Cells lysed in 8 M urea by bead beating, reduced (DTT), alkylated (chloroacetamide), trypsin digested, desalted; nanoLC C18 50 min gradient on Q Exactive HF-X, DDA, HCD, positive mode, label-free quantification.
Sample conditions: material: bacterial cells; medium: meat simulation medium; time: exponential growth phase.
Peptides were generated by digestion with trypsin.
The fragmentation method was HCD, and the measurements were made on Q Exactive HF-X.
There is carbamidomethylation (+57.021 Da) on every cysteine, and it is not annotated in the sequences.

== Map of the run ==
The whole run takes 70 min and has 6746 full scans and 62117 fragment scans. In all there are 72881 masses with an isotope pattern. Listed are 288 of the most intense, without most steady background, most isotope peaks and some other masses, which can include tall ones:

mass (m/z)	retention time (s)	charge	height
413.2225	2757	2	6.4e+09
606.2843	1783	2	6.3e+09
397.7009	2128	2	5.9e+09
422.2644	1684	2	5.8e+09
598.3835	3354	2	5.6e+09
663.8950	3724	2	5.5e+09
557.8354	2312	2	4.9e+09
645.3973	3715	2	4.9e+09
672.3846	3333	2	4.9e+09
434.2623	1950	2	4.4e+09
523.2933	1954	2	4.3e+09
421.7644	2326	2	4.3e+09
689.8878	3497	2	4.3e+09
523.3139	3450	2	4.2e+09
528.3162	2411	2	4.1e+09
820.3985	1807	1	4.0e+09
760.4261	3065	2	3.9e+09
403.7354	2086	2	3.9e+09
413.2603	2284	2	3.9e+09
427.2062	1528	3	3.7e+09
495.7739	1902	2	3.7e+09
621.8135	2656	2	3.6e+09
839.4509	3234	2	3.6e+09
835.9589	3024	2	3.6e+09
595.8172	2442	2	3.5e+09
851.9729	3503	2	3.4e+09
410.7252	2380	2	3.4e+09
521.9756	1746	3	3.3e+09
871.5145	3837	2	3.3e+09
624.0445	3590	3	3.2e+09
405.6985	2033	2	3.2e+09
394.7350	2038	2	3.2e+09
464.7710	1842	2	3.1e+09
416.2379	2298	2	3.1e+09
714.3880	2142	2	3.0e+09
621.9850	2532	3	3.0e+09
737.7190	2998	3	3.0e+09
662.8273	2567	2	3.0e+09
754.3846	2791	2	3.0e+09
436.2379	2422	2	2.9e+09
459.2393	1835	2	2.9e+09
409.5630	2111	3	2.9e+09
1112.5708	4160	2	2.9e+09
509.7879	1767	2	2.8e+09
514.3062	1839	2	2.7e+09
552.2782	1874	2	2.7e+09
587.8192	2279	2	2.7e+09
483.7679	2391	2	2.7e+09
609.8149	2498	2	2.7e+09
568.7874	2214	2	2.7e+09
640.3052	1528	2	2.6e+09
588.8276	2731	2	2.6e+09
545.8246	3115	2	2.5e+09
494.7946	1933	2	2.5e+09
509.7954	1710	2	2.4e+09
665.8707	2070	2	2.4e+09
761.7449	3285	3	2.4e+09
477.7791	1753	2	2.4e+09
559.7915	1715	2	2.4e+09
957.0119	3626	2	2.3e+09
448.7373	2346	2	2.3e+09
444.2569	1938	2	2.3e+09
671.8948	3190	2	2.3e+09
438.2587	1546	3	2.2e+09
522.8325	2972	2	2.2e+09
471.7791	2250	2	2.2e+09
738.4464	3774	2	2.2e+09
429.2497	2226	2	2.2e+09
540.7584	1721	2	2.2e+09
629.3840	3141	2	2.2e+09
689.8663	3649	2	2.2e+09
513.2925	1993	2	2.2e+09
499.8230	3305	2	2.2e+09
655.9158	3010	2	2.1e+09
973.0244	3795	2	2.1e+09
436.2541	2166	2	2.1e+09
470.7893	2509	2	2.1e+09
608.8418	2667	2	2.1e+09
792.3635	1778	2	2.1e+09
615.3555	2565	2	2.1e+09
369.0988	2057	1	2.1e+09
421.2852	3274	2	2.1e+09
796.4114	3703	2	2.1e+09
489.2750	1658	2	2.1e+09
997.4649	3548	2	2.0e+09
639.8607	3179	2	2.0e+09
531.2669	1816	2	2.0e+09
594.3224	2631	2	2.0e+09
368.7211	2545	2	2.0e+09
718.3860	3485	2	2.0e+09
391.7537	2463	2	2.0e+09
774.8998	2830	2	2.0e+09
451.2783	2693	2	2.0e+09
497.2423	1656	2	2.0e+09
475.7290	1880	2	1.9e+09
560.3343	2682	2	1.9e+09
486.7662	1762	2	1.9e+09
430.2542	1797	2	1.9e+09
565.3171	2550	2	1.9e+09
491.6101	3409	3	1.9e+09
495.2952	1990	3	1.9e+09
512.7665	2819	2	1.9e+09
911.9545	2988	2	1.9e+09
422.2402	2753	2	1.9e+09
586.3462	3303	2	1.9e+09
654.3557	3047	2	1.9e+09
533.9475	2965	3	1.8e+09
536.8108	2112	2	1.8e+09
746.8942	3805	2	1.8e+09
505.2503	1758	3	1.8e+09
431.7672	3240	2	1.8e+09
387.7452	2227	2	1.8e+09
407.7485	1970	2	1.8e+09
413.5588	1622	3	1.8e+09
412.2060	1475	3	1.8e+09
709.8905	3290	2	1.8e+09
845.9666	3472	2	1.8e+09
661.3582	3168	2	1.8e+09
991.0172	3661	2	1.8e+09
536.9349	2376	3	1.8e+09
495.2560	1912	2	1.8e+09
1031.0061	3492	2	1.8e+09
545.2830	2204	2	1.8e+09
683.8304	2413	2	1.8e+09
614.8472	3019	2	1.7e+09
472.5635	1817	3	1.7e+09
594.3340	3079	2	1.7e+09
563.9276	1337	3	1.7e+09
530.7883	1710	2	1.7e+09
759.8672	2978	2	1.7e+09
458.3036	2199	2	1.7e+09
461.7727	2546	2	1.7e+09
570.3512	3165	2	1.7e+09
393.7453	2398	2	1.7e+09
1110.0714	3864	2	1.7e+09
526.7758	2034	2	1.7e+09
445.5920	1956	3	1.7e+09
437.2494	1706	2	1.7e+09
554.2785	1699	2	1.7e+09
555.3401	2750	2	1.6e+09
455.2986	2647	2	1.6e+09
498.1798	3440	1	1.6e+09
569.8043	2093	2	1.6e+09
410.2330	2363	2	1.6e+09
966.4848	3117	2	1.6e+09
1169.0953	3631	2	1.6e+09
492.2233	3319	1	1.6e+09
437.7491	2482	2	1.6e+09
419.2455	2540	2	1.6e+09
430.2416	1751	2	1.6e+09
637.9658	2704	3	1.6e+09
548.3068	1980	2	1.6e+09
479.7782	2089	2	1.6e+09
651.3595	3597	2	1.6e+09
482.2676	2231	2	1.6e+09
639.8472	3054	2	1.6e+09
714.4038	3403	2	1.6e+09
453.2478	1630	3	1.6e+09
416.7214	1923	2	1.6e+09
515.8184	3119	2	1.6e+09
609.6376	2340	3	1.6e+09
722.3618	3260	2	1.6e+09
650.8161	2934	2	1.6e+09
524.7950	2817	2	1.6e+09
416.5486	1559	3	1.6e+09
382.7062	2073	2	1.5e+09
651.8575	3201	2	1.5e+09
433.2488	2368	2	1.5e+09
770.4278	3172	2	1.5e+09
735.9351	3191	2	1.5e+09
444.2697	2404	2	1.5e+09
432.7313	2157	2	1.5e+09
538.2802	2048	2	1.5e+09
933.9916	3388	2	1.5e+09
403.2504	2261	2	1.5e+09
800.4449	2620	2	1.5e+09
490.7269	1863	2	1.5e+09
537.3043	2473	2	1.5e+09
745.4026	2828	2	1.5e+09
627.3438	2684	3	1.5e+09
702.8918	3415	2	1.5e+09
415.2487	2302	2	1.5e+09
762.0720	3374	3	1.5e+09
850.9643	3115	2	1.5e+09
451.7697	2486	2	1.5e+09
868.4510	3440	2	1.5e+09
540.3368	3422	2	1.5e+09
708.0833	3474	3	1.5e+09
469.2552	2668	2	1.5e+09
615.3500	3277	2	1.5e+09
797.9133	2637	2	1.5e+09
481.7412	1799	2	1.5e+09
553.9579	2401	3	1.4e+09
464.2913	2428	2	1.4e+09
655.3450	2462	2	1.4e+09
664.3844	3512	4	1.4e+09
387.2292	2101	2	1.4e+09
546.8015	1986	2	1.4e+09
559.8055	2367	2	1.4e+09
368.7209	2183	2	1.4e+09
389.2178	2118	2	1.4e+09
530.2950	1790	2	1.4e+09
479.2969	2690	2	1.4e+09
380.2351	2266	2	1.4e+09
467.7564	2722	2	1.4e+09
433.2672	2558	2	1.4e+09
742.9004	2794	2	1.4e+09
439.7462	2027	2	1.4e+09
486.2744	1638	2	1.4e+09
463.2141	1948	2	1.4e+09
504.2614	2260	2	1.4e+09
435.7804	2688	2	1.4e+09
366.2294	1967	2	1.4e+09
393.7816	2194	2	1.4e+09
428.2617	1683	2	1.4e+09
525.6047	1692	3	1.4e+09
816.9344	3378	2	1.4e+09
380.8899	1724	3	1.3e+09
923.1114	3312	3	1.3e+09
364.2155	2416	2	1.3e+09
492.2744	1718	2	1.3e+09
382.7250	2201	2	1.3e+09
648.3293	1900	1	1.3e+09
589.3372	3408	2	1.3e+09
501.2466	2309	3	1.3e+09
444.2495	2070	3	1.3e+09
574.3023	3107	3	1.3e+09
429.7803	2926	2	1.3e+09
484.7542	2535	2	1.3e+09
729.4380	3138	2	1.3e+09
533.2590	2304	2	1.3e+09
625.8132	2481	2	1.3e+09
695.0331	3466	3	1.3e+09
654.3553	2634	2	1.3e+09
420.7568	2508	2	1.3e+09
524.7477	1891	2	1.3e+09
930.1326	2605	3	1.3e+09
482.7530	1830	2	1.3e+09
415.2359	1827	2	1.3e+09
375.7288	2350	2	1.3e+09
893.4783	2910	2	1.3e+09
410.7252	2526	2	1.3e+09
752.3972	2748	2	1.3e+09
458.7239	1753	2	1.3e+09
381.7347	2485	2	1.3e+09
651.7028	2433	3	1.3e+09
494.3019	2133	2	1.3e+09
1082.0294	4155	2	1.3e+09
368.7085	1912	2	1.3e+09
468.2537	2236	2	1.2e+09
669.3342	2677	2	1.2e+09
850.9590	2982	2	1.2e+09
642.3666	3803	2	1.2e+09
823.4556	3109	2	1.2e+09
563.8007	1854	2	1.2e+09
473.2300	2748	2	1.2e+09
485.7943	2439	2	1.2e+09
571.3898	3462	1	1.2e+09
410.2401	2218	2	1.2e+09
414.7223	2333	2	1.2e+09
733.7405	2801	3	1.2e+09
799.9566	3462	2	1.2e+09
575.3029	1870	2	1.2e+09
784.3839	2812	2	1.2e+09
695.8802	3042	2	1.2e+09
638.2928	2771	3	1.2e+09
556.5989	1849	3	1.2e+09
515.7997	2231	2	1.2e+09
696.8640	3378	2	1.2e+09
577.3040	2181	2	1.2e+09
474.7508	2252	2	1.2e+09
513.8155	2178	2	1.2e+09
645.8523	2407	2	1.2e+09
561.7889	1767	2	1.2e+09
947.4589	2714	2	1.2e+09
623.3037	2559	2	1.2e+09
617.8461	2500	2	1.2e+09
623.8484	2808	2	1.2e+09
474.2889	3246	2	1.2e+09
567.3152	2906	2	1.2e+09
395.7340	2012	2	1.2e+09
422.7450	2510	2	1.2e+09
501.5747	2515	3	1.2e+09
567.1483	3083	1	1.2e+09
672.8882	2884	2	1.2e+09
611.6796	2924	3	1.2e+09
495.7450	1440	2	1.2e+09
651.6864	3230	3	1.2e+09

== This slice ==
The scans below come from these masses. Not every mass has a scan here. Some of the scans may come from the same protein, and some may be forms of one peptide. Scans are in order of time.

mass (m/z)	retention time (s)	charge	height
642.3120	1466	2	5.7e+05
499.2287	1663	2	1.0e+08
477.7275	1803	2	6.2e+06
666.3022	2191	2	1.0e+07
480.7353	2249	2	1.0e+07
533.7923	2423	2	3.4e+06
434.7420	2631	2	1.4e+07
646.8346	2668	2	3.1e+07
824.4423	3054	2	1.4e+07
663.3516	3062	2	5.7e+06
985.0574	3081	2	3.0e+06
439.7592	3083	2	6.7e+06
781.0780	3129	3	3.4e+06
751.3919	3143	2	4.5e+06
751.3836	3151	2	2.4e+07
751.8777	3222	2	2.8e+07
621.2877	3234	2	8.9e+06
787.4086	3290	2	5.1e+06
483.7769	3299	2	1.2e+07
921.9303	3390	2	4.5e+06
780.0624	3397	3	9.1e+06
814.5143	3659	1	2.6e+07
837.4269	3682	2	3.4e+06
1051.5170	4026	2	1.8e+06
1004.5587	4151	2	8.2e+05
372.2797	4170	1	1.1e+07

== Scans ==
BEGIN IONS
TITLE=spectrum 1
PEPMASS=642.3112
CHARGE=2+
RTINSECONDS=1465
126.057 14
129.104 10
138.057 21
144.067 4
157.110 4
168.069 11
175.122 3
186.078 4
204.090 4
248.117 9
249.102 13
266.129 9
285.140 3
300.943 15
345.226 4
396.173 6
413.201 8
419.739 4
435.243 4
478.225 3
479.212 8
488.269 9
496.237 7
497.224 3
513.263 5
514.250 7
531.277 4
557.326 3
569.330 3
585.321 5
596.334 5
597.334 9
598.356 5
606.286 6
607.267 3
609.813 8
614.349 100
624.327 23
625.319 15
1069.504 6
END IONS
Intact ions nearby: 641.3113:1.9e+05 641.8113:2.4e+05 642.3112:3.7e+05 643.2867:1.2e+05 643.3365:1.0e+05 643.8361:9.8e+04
Possible peptides: not identified

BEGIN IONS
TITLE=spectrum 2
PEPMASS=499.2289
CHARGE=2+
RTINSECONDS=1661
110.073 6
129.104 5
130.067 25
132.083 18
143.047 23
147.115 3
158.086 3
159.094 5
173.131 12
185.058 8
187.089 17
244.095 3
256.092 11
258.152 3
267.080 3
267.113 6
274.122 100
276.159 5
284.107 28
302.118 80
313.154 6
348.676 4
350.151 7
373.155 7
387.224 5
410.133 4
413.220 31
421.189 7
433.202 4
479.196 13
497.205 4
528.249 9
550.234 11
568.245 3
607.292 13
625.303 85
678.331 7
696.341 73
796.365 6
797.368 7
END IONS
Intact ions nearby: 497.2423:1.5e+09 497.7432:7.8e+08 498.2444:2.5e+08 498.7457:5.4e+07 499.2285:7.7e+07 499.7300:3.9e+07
Possible peptides:
1. DWAPDHEK (99%)
What each peak is: 110.073 [H immonium]; 129.104 [y1-H2O]; 147.115 [y1]; 159.094 [W immonium]; 267.113 [internal-HE]; 274.122 [a2]; 276.159 [y2]; 284.107 [b2-H2O]; 302.118 [b2]; 313.154 [y5 2+]; 348.676 [y6 2+]; 350.151 [internal-PDH]; 373.155 [b3]; 413.220 [y3]; 421.189 [internal-APDH]; 433.202 [y7-NH3 2+]; 479.196 [internal-PDHE]; 528.249 [y4]; 607.292 [y5-H2O]; 625.303 [y5]; 678.331 [y6-H2O]; 696.341 [y6]

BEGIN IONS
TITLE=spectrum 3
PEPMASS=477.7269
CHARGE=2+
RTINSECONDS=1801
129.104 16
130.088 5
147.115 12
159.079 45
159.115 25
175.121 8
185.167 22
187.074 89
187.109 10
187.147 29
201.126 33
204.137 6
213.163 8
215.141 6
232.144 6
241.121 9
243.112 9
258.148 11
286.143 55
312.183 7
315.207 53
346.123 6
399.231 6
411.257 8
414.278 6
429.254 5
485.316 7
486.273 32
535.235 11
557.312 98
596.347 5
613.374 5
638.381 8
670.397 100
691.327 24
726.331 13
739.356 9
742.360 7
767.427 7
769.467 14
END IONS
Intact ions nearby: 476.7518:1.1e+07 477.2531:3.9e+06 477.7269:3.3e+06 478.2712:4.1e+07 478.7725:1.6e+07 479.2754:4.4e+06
Possible peptides:
1. DICNAYAK (90%)
What each peak is: 129.104 [y1-H2O]; 130.088 [y1-NH3]; 147.115 [y1]; 201.126 [a2]; 726.331 [y6]

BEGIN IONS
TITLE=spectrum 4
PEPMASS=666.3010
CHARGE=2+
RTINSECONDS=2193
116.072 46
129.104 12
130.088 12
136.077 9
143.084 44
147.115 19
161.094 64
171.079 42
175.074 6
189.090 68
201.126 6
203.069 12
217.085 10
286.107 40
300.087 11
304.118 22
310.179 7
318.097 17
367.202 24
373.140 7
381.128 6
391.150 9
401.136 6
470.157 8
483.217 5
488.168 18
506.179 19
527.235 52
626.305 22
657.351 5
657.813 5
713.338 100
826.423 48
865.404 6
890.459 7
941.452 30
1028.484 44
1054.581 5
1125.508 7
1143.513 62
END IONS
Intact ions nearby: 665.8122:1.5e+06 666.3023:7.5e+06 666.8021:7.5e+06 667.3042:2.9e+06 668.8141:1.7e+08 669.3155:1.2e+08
Possible peptides:
1. STDSDISVCGYK (99%)
What each peak is: 129.104 [y1-H2O]; 130.088 [y1-NH3]; 136.077 [Y immonium]; 147.115 [y1]; 161.094 [a2]; 171.079 [b2-H2O]; 175.074 [internal-DS-CO]; 189.090 [b2]; 201.126 [internal-IS]; 203.069 [internal-DS]; 217.085 [internal-TD]; 286.107 [b3-H2O]; 300.087 [internal-DSD-H2O]; 304.118 [b3]; 310.179 [y2]; 318.097 [internal-DSD]; 367.202 [y3]; 373.140 [b4-H2O]; 381.128 [internal-CGY]; 391.150 [b4]; 488.168 [b5-H2O]; 506.179 [b5]; 527.235 [y4]; 626.305 [y5]; 713.338 [y6]; 826.423 [y7]; 941.452 [y8]; 1028.484 [y9]; 1125.508 [y10-H2O]; 1143.513 [y10]

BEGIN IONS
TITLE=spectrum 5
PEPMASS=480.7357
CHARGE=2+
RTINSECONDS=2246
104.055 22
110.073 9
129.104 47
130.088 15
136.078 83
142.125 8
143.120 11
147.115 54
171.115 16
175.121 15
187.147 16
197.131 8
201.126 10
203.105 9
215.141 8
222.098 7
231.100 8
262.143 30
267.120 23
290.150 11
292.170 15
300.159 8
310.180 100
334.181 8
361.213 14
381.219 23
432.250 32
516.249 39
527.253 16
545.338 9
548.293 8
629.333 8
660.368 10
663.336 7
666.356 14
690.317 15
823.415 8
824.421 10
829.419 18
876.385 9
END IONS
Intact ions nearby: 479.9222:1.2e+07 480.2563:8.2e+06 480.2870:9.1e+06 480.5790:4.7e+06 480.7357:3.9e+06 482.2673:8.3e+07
Possible peptides:
1. MYENLYK (65%)
What each peak is: 104.055 [M immonium]; 130.088 [y1-NH3]; 136.078 [Y immonium]; 147.115 [y1]; 267.120 [a2]; 310.180 [y2]; 666.356 [y5]; 829.419 [y6]

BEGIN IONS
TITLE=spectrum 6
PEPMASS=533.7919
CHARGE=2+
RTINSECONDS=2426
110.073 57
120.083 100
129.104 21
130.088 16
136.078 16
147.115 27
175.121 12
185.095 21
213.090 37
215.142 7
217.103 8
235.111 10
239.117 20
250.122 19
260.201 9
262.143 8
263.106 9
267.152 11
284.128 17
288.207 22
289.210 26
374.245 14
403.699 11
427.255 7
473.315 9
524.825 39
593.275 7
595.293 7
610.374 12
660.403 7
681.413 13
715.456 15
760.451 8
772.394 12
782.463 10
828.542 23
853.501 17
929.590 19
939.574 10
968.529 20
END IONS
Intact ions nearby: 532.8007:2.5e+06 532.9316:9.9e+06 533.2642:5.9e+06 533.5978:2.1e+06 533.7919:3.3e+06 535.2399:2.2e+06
Possible peptides:
1. KAMDFVLDK (50%)
What each peak is: 120.083 [F immonium]; 130.088 [y1-NH3]; 147.115 [y1]; 262.143 [y2]; 593.275 [b5]

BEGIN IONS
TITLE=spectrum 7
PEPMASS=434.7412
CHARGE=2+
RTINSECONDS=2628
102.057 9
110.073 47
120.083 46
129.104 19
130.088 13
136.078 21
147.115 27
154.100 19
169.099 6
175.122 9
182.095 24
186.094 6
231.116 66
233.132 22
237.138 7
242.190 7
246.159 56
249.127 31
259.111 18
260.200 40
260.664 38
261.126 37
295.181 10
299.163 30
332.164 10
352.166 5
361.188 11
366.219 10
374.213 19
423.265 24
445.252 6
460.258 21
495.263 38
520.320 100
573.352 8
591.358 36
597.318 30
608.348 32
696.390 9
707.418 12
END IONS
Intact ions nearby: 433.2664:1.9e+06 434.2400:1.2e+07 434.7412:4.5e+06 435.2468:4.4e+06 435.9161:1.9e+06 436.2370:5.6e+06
Possible peptides:
1. EFAPYLK isolated at M+1 (90%)
What each peak is: 102.057 [a1]; 120.083 [F immonium]; 129.104 [y1-H2O]; 130.088 [y1-NH3]; 136.078 [Y immonium]; 147.115 [y1]; 169.099 [internal-AP]; 233.132 [internal-PY-CO]; 242.190 [y2-H2O]; 249.127 [a2]; 259.111 [b2-H2O]; 260.200 [y2]; 260.664 [y4 2+]; 261.126 [internal-PY]; 332.164 [internal-APY]; 423.265 [y3]; 520.320 [y4]; 591.358 [y5]
Apparently also in the isolation window: M(+15.99)LIAYNK, 2+, precursor 434.73. Ions: 374.213 [b3]; 445.252 [b4]; 495.263 [y4]; 608.348 [y5]

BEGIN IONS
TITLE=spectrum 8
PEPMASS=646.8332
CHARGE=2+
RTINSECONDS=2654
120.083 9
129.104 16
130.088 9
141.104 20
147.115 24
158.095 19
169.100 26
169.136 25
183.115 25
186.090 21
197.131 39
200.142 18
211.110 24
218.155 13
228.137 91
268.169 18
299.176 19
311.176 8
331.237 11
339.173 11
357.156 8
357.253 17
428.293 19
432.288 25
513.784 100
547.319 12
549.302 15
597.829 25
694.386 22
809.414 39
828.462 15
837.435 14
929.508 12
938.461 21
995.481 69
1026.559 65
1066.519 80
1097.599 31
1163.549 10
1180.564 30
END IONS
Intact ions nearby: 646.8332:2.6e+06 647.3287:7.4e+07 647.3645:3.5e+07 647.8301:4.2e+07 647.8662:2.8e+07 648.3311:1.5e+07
Possible peptides:
1. NNQVGGYLWNK (30%)
2. KTEQDLETEAK isolated at M+1 (20%)
The evidence is split between these peptides.
What each peak is (best match): 130.088 [y1-NH3]; 147.115 [y1]; 357.156 [b3]; 837.435 [y7]

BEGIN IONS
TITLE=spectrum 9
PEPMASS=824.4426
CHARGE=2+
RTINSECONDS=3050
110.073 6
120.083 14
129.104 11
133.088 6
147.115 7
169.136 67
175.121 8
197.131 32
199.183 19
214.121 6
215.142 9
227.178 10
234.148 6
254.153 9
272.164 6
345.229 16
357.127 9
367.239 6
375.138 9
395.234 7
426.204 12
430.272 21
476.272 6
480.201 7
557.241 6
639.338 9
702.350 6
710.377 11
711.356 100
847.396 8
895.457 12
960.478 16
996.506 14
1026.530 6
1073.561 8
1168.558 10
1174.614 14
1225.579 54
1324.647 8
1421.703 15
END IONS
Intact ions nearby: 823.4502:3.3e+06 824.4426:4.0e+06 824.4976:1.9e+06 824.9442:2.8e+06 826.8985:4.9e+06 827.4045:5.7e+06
Possible peptides:
1. LLPVGGDTGQAYMGIR (99%)
What each peak is: 169.136 [internal-PV-CO]; 175.121 [y1]; 197.131 [internal-PV]; 199.183 [a2]; 214.121 [internal-VGG]; 227.178 [b2]; 254.153 [internal-PVG]; 345.229 [y3]; 367.239 [internal-LPVG]; 426.204 [internal-PVGGD]; 476.272 [y4]; 639.338 [y5]; 702.350 [y14-H2O 2+]; 710.377 [y6]; 711.356 [y14 2+]; 895.457 [y8]; 996.506 [y9]; 1168.558 [y11]; 1225.579 [y12]; 1324.647 [y13]; 1421.703 [y14]

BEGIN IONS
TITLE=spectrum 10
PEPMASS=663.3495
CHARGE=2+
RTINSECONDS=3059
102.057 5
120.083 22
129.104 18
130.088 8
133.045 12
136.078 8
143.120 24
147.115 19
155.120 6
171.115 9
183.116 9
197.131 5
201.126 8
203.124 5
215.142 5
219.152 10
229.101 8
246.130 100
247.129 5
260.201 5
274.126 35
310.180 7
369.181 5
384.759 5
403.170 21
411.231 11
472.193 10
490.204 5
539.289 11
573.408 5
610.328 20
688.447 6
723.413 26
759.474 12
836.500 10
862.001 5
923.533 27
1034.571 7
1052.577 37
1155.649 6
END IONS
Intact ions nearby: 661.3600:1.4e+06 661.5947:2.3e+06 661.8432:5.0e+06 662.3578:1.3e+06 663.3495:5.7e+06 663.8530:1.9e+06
Possible peptides:
1. CLESILAQTYK (99%)
What each peak is: 102.057 [E immonium]; 129.104 [y1-H2O]; 130.088 [y1-NH3]; 133.045 [a1]; 136.078 [Y immonium]; 147.115 [y1]; 183.116 [internal-SI-H2O]; 201.126 [internal-SI]; 246.130 [a2]; 274.126 [b2]; 310.180 [y2]; 403.170 [b3]; 411.231 [y3]; 472.193 [b4-H2O]; 490.204 [b4]; 539.289 [y4]; 610.328 [y5]; 723.413 [y6]; 836.500 [y7]; 923.533 [y8]; 1034.571 [y9-H2O]; 1052.577 [y9]

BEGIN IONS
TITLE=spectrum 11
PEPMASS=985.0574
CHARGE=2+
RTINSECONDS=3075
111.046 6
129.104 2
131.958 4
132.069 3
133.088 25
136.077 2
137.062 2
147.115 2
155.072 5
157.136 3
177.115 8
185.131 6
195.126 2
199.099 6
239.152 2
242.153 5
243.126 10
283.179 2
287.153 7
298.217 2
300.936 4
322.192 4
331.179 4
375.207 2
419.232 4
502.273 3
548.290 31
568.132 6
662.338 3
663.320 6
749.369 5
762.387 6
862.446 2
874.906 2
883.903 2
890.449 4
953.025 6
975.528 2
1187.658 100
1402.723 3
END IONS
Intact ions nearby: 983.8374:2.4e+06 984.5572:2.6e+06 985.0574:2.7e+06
Possible peptides: no reliable match

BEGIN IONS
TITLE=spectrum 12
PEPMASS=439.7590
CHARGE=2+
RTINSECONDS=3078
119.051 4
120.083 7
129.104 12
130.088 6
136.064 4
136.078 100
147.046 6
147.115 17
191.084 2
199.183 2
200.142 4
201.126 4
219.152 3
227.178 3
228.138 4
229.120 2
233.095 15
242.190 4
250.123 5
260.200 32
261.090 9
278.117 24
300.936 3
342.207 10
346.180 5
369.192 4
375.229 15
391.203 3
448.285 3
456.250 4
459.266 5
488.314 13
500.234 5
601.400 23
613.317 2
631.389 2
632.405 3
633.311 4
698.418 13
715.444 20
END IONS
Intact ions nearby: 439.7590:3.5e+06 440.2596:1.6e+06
Possible peptides:
1. YNLLDLK (99%)
What each peak is: 129.104 [y1-H2O]; 130.088 [y1-NH3]; 136.078 [Y immonium]; 147.115 [y1]; 199.183 [internal-LL-CO]; 200.142 [internal-NL-CO]; 201.126 [internal-LD-CO]; 227.178 [internal-LL]; 228.138 [internal-NL]; 229.120 [internal-LD]; 242.190 [y2-H2O]; 250.123 [a2]; 260.200 [y2]; 261.090 [b2-NH3]; 278.117 [b2]; 342.207 [internal-LLD]; 375.229 [y3]; 391.203 [b3]; 456.250 [internal-NLLD]; 488.314 [y4]; 601.400 [y5]; 698.418 [y6-NH3]; 715.444 [y6]

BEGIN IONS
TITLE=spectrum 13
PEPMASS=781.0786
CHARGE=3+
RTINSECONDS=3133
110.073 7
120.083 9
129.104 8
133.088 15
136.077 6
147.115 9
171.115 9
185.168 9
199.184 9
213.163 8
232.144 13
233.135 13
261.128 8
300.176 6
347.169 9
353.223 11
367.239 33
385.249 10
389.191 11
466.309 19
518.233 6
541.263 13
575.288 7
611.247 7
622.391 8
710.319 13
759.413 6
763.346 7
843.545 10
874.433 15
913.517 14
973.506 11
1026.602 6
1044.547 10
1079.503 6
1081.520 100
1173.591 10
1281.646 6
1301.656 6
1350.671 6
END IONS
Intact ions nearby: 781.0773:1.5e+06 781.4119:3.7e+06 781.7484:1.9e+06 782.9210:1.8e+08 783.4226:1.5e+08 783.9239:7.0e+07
Possible peptides: none found

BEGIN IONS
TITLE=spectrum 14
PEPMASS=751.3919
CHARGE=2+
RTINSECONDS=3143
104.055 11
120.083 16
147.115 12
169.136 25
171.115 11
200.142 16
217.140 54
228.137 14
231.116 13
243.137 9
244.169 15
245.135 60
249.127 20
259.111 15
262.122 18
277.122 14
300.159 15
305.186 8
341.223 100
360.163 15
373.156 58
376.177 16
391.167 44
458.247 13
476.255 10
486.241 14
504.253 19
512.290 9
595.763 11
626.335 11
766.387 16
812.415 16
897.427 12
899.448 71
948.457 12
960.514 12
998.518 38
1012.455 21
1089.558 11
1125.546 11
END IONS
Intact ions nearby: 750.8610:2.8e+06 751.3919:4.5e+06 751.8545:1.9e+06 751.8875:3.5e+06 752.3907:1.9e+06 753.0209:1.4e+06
Possible peptides:
1. EFNLVSWNGNPPK (90%)
What each peak is: 120.083 [F immonium]; 147.115 [y1]; 200.142 [internal-NL-CO]; 228.137 [internal-NL]; 244.169 [y2]; 249.127 [a2]; 259.111 [b2-H2O]; 262.122 [internal-FN]; 277.122 [b2]; 341.223 [y3]; 373.156 [b3-H2O]; 391.167 [b3]; 476.255 [a4]; 486.241 [b4-H2O]; 504.253 [b4]; 512.290 [y5]; 626.335 [y6]; 812.415 [y7]; 899.448 [y8]; 998.518 [y9]
Apparently also in the isolation window: LMMLDMGSM(+15.99)VAGTK, 2+, precursor 750.86. Ions: 245.135 [b2]; 305.186 [y3]; 376.177 [b3]; 766.387 [y8]; 897.427 [y9]; 1012.455 [y10]; 1125.546 [y11]

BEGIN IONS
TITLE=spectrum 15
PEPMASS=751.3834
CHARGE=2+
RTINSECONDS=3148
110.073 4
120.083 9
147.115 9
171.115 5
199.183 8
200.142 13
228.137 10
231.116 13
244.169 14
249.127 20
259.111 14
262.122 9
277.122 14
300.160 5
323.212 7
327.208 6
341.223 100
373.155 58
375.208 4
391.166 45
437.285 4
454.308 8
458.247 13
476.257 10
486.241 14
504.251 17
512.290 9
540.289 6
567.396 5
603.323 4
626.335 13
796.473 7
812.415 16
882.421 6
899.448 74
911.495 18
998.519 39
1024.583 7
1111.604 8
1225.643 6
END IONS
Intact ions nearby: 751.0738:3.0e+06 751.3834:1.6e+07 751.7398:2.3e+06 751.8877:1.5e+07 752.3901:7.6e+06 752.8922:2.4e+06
The same precursor as scan 14 and at about the same time. The peaks in common include that scan's y1, y2, y3, y5, y6, y7, y8 and y9.
Possible peptides:
1. EFNLVSWNGNPPK (99%)
What each peak is: 120.083 [F immonium]; 147.115 [y1]; 200.142 [internal-NL-CO]; 228.137 [internal-NL]; 244.169 [y2]; 249.127 [a2]; 259.111 [b2-H2O]; 262.122 [internal-FN]; 277.122 [b2]; 323.212 [y3-H2O]; 327.208 [internal-NLV]; 341.223 [y3]; 373.155 [b3-H2O]; 375.208 [internal-FNL]; 391.166 [b3]; 476.257 [a4]; 486.241 [b4-H2O]; 504.251 [b4]; 512.290 [y5]; 603.323 [b5]; 626.335 [y6]; 812.415 [y7]; 882.421 [y8-NH3]; 899.448 [y8]; 998.519 [y9]; 1111.604 [y10]; 1225.643 [y11]

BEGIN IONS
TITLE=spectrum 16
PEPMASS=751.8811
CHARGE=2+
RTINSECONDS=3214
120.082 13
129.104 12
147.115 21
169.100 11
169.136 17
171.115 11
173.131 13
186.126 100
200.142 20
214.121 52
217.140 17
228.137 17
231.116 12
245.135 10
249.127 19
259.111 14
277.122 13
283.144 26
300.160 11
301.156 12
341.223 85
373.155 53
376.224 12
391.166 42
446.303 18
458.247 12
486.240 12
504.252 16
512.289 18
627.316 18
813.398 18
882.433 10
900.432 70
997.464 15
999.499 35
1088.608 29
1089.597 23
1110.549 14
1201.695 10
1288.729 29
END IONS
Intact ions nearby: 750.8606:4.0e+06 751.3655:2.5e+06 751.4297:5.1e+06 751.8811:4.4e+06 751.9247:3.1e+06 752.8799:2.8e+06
Against scan 14, the neutral mass is about 0.98 Da heavier. Shared peaks include scan 14's b2, b3, b4, y1, y3 and y5. Moved by the same mass: scan 14's y6 to 627.316, y7 to 813.398, y8 to 900.432, y9 to 999.499.
Possible peptides:
1. EFNLVSWN(+0.98)GNPPK (98%)
What each peak is: 120.082 [F immonium]; 129.104 [y1-H2O]; 147.115 [y1]; 200.142 [internal-NL-CO]; 228.137 [internal-NL]; 249.127 [a2]; 259.111 [b2-H2O]; 277.122 [b2]; 341.223 [y3]; 373.155 [b3-H2O]; 391.166 [b3]; 486.240 [b4-H2O]; 504.252 [b4]; 512.289 [y5]; 627.316 [y6]; 813.398 [y7]; 900.432 [y8]; 999.499 [y9]

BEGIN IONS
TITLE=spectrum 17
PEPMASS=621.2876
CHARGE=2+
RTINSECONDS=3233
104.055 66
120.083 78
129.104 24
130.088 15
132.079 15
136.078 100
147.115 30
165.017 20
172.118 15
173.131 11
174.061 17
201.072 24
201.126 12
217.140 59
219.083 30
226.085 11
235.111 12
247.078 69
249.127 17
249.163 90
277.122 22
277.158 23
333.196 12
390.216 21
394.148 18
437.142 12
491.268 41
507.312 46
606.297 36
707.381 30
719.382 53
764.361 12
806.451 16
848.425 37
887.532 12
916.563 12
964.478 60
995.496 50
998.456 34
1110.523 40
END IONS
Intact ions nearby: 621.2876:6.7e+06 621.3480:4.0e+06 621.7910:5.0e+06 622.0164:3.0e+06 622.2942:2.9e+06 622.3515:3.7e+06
Possible peptides:
1. MDFEIDTGWK (99%)
What each peak is: 104.055 [M immonium]; 120.083 [F immonium]; 129.104 [y1-H2O]; 130.088 [y1-NH3]; 147.115 [y1]; 219.083 [a2]; 247.078 [b2]; 249.127 [internal-FE-CO]; 277.122 [internal-FE]; 333.196 [y2]; 390.216 [y3]; 394.148 [b3]; 491.268 [y4]; 606.297 [y5]; 719.382 [y6]; 848.425 [y7]; 995.496 [y8]; 1110.523 [y9]

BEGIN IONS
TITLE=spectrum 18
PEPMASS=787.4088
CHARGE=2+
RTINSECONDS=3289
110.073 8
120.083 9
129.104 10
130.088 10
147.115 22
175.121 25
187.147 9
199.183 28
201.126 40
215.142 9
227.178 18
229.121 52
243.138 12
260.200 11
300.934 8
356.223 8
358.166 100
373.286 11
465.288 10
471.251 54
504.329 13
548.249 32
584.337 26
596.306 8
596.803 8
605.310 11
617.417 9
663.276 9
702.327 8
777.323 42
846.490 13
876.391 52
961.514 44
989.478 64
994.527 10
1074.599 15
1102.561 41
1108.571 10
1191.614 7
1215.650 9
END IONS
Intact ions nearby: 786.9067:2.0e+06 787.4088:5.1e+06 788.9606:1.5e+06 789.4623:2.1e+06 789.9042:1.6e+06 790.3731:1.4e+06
Possible peptides:
1. DLEIILVNDGSNDR isolated at M+1 (99%)
What each peak is: 175.121 [y1]; 199.183 [internal-II-CO]; 201.126 [a2]; 215.142 [internal-LE-CO]; 227.178 [internal-II]; 229.121 [b2]; 243.138 [internal-LE]; 356.223 [internal-LEI]; 358.166 [b3]; 471.251 [b4]; 548.249 [y5]; 584.337 [b5]; 663.276 [y6]; 777.323 [y7]; 876.391 [y8]; 989.478 [y9]; 1102.561 [y10]; 1215.650 [y11]

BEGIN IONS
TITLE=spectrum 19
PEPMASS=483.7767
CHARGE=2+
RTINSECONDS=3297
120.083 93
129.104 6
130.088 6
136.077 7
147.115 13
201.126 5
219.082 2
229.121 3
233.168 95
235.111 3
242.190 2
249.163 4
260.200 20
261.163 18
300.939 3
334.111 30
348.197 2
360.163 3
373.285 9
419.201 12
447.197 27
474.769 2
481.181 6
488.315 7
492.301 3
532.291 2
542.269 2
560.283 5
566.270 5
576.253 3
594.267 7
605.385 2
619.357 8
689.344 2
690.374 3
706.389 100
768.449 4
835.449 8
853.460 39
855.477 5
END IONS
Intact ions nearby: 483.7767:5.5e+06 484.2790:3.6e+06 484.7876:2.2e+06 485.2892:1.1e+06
Possible peptides:
1. LFSMDIIK (99%)
What each peak is: 120.083 [F immonium]; 129.104 [y1-H2O]; 130.088 [y1-NH3]; 147.115 [y1]; 201.126 [internal-DI-CO]; 219.082 [internal-SM]; 229.121 [internal-DI]; 233.168 [a2]; 235.111 [internal-FS]; 242.190 [y2-H2O]; 260.200 [y2]; 261.163 [b2]; 334.111 [internal-SMD]; 348.197 [b3]; 360.163 [internal-MDI]; 373.285 [y3]; 447.197 [internal-SMDI]; 474.769 [prec-H2O 2+]; 481.181 [internal-FSMD]; 488.315 [y4]; 566.270 [a5]; 576.253 [b5-H2O]; 594.267 [b5]; 619.357 [y5]; 689.344 [b6-H2O]; 706.389 [y6]; 835.449 [y7-H2O]; 853.460 [y7]

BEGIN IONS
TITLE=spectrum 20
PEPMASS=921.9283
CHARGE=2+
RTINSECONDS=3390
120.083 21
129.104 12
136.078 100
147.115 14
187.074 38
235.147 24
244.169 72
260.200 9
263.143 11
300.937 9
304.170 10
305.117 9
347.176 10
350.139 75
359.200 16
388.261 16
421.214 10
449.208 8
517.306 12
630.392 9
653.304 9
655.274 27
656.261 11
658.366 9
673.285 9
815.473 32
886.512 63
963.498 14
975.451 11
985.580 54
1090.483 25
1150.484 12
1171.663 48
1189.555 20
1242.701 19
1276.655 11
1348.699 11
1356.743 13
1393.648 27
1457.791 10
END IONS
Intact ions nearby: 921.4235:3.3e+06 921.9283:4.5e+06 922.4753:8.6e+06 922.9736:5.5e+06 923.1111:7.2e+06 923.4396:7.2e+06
Possible peptides:
1. GEYVGFVDSDDWIDPK isolated at M+1 (99%)
What each peak is: 120.083 [F immonium]; 129.104 [y1-H2O]; 136.078 [Y immonium]; 147.115 [y1]; 187.074 [b2]; 235.147 [internal-YV-CO]; 244.169 [y2]; 263.143 [internal-YV]; 304.170 [internal-VGF]; 350.139 [b3]; 359.200 [y3]; 421.214 [a4]; 449.208 [b4]; 653.304 [b6]; 658.366 [y5]; 975.451 [y8]; 1090.483 [y9]; 1189.555 [y10]; 1393.648 [y12]

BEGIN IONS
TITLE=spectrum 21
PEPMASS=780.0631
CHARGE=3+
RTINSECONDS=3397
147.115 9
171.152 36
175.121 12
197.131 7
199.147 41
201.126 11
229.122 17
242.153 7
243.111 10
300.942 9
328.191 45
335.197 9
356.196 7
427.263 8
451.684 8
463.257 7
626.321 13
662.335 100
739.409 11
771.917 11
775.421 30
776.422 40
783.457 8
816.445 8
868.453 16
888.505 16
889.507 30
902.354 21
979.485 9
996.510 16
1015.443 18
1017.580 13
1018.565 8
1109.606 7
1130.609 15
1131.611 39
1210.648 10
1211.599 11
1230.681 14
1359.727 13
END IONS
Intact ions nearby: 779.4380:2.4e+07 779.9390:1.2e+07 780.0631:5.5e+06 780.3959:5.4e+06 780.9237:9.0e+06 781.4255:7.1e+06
Possible peptides:
1. FHEMNQDILTLQEIYQSTK (99%)
What each peak is: 147.115 [y1]; 335.197 [y3]; 451.684 [b7 2+]; 463.257 [y4]; 626.321 [y5]; 739.409 [y6]; 776.422 [y13 2+]; 868.453 [y7]; 902.354 [b7]; 979.485 [y8-NH3]; 996.510 [y8]; 1015.443 [b8]; 1109.606 [y9]; 1210.648 [y10]

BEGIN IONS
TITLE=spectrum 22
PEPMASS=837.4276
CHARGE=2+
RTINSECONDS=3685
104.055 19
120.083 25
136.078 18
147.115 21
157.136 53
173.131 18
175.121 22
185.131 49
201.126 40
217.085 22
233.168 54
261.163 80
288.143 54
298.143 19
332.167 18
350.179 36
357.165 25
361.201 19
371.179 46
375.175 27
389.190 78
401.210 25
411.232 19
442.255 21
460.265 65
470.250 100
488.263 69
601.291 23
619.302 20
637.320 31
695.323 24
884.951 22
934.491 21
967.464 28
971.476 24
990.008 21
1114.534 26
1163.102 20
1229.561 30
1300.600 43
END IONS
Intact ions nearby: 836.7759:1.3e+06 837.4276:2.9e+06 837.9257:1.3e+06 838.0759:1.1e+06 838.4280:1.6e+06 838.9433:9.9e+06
Possible peptides:
1. LFIADFSNEFSLDR (99%)
What each peak is: 120.083 [F immonium]; 175.121 [y1]; 233.168 [a2]; 261.163 [b2]; 967.464 [y8]; 1114.534 [y9]; 1229.561 [y10]; 1300.600 [y11]

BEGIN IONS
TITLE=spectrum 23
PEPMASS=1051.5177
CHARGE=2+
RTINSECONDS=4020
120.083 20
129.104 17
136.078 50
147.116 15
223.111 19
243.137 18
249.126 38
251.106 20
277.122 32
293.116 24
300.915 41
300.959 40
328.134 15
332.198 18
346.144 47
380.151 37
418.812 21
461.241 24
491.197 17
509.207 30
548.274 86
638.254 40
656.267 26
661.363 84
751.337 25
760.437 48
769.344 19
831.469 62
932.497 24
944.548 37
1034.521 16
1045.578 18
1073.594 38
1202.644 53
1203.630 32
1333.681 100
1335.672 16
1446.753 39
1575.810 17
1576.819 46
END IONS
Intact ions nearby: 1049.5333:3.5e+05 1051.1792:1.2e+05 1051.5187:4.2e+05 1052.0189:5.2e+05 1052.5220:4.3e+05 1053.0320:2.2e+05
Possible peptides:
1. EFSYEIMEEIAVLSENAK (99%)
What each peak is: 120.083 [F immonium]; 129.104 [y1-H2O]; 136.078 [Y immonium]; 147.116 [y1]; 223.111 [internal-SY-CO]; 243.137 [internal-EI]; 249.126 [a2]; 251.106 [internal-SY]; 277.122 [b2]; 293.116 [internal-YE]; 332.198 [y3]; 346.144 [b3-H2O]; 380.151 [internal-SYE]; 461.241 [y4]; 509.207 [b4-H2O]; 548.274 [y5]; 638.254 [b5-H2O]; 656.267 [b5]; 661.363 [y6]; 751.337 [b6-H2O]; 760.437 [y7]; 769.344 [b6]; 831.469 [y8]; 944.548 [y9]; 1073.594 [y10]; 1202.644 [y11]; 1333.681 [y12]; 1446.753 [y13]; 1575.810 [y14]

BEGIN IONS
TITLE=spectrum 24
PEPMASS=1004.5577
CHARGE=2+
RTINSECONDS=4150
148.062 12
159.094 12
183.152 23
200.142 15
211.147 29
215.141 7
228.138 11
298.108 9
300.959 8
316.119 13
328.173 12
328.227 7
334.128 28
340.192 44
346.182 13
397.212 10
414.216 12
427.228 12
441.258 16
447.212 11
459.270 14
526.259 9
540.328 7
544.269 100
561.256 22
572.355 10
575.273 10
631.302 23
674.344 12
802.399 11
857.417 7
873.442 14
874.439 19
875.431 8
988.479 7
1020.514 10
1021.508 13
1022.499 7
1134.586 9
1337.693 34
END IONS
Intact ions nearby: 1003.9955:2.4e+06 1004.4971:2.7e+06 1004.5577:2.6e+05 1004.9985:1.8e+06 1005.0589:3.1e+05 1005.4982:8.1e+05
Possible peptides:
1. MITIIVPIFNSENFLEK (90%)
What each peak is: 328.173 [b3-H2O]; 346.182 [b3]; 441.258 [b4-H2O]; 459.270 [b4]; 572.355 [b5]; 1337.693 [y11]

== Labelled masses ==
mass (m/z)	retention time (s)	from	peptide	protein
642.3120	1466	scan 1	unknown	-
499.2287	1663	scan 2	DWAPDHEK	YdbC family protein (A0A2R8A0P0)
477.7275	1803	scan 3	DICNAYAK	Glycosyltransferase 2-like domain-containing protein (A0A2R7ZYX1)
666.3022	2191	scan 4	STDSDISVCGYK	Glycosyltransferase 2-like domain-containing protein (A0A2R7ZYX1)
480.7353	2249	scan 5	MYENLYK (uncertain)	Glycosyltransferase 2-like domain-containing protein (A0A2R7ZYX1), if the peptide is right
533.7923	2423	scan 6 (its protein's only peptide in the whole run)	KAMDFVLDK (uncertain)	lacE, if the peptide is right (rests on one peptide)
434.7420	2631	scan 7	EFAPYLK isolated at M+1	Heptaprenyl diphosphate synthase (A0A2R7ZYA5)
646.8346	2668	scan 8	NNQVGGYLWNK (only a guess)	Glycosyltransferase 2-like domain-containing protein (A0A2R7ZYX1), if the peptide is right
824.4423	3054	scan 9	LLPVGGDTGQAYMGIR	Phosphotransferase (A0A2R7ZZV2)
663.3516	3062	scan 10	CLESILAQTYK	Glycosyltransferase 2-like domain-containing protein (A0A2R7ZYX1)
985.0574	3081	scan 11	unknown	-
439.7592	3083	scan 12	YNLLDLK	Glycosyltransferase 2-like domain-containing protein (A0A2R7ZYX1)
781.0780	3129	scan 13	unknown	-
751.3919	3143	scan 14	EFNLVSWNGNPPK	YdbC family protein (A0A2R8A0P0)
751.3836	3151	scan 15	EFNLVSWNGNPPK	YdbC family protein (A0A2R8A0P0)
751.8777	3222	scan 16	EFNLVSWN(+0.98)GNPPK	YdbC family protein (A0A2R8A0P0)
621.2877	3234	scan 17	MDFEIDTGWK	Phosphotransferase (A0A2R7ZZV2)
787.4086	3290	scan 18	DLEIILVNDGSNDR isolated at M+1	Glycosyltransferase 2-like domain-containing protein (A0A2R7ZYX1)
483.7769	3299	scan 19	LFSMDIIK	Glycosyltransferase 2-like domain-containing protein (A0A2R7ZYX1)
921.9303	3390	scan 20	GEYVGFVDSDDWIDPK isolated at M+1	Glycosyltransferase 2-like domain-containing protein (A0A2R7ZYX1)
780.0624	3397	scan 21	FHEMNQDILTLQEIYQSTK	Phosphotransferase (A0A2R7ZZV2)
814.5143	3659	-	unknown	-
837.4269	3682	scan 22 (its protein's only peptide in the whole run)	LFIADFSNEFSLDR	DNA-binding protein (A0A5F0MIC2) (rests on one peptide)
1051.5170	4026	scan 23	EFSYEIMEEIAVLSENAK	YdbC family protein (A0A2R8A0P0)
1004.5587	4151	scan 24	MITIIVPIFNSENFLEK	Glycosyltransferase 2-like domain-containing protein (A0A2R7ZYX1)
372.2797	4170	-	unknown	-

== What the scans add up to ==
- Scans 2, 14, 15, 16 and 23: 3 peptides of YdbC family protein (CKN69_10895, A0A2R8A0P0). These scans cover residues 4-21, 26-38 and 43-50 of its 72 residues.
- Scans 3, 4, 10, 12, 18, 19, 20 and 24: 8 peptides of Glycosyltransferase 2-like domain-containing protein (CKN69_01965, A0A2R7ZYX1). These scans cover residues 1-42, 45-52, 80-95, 106-117, 157-164 and 281-287 of its 315 residues. Scans 5 and 8 may belong here too.
- Scans 9, 17 and 21: 3 peptides of Phosphotransferase (CKN69_08410, A0A2R7ZZV2). These scans cover residues 1-26 and 243-261 of its 263 residues.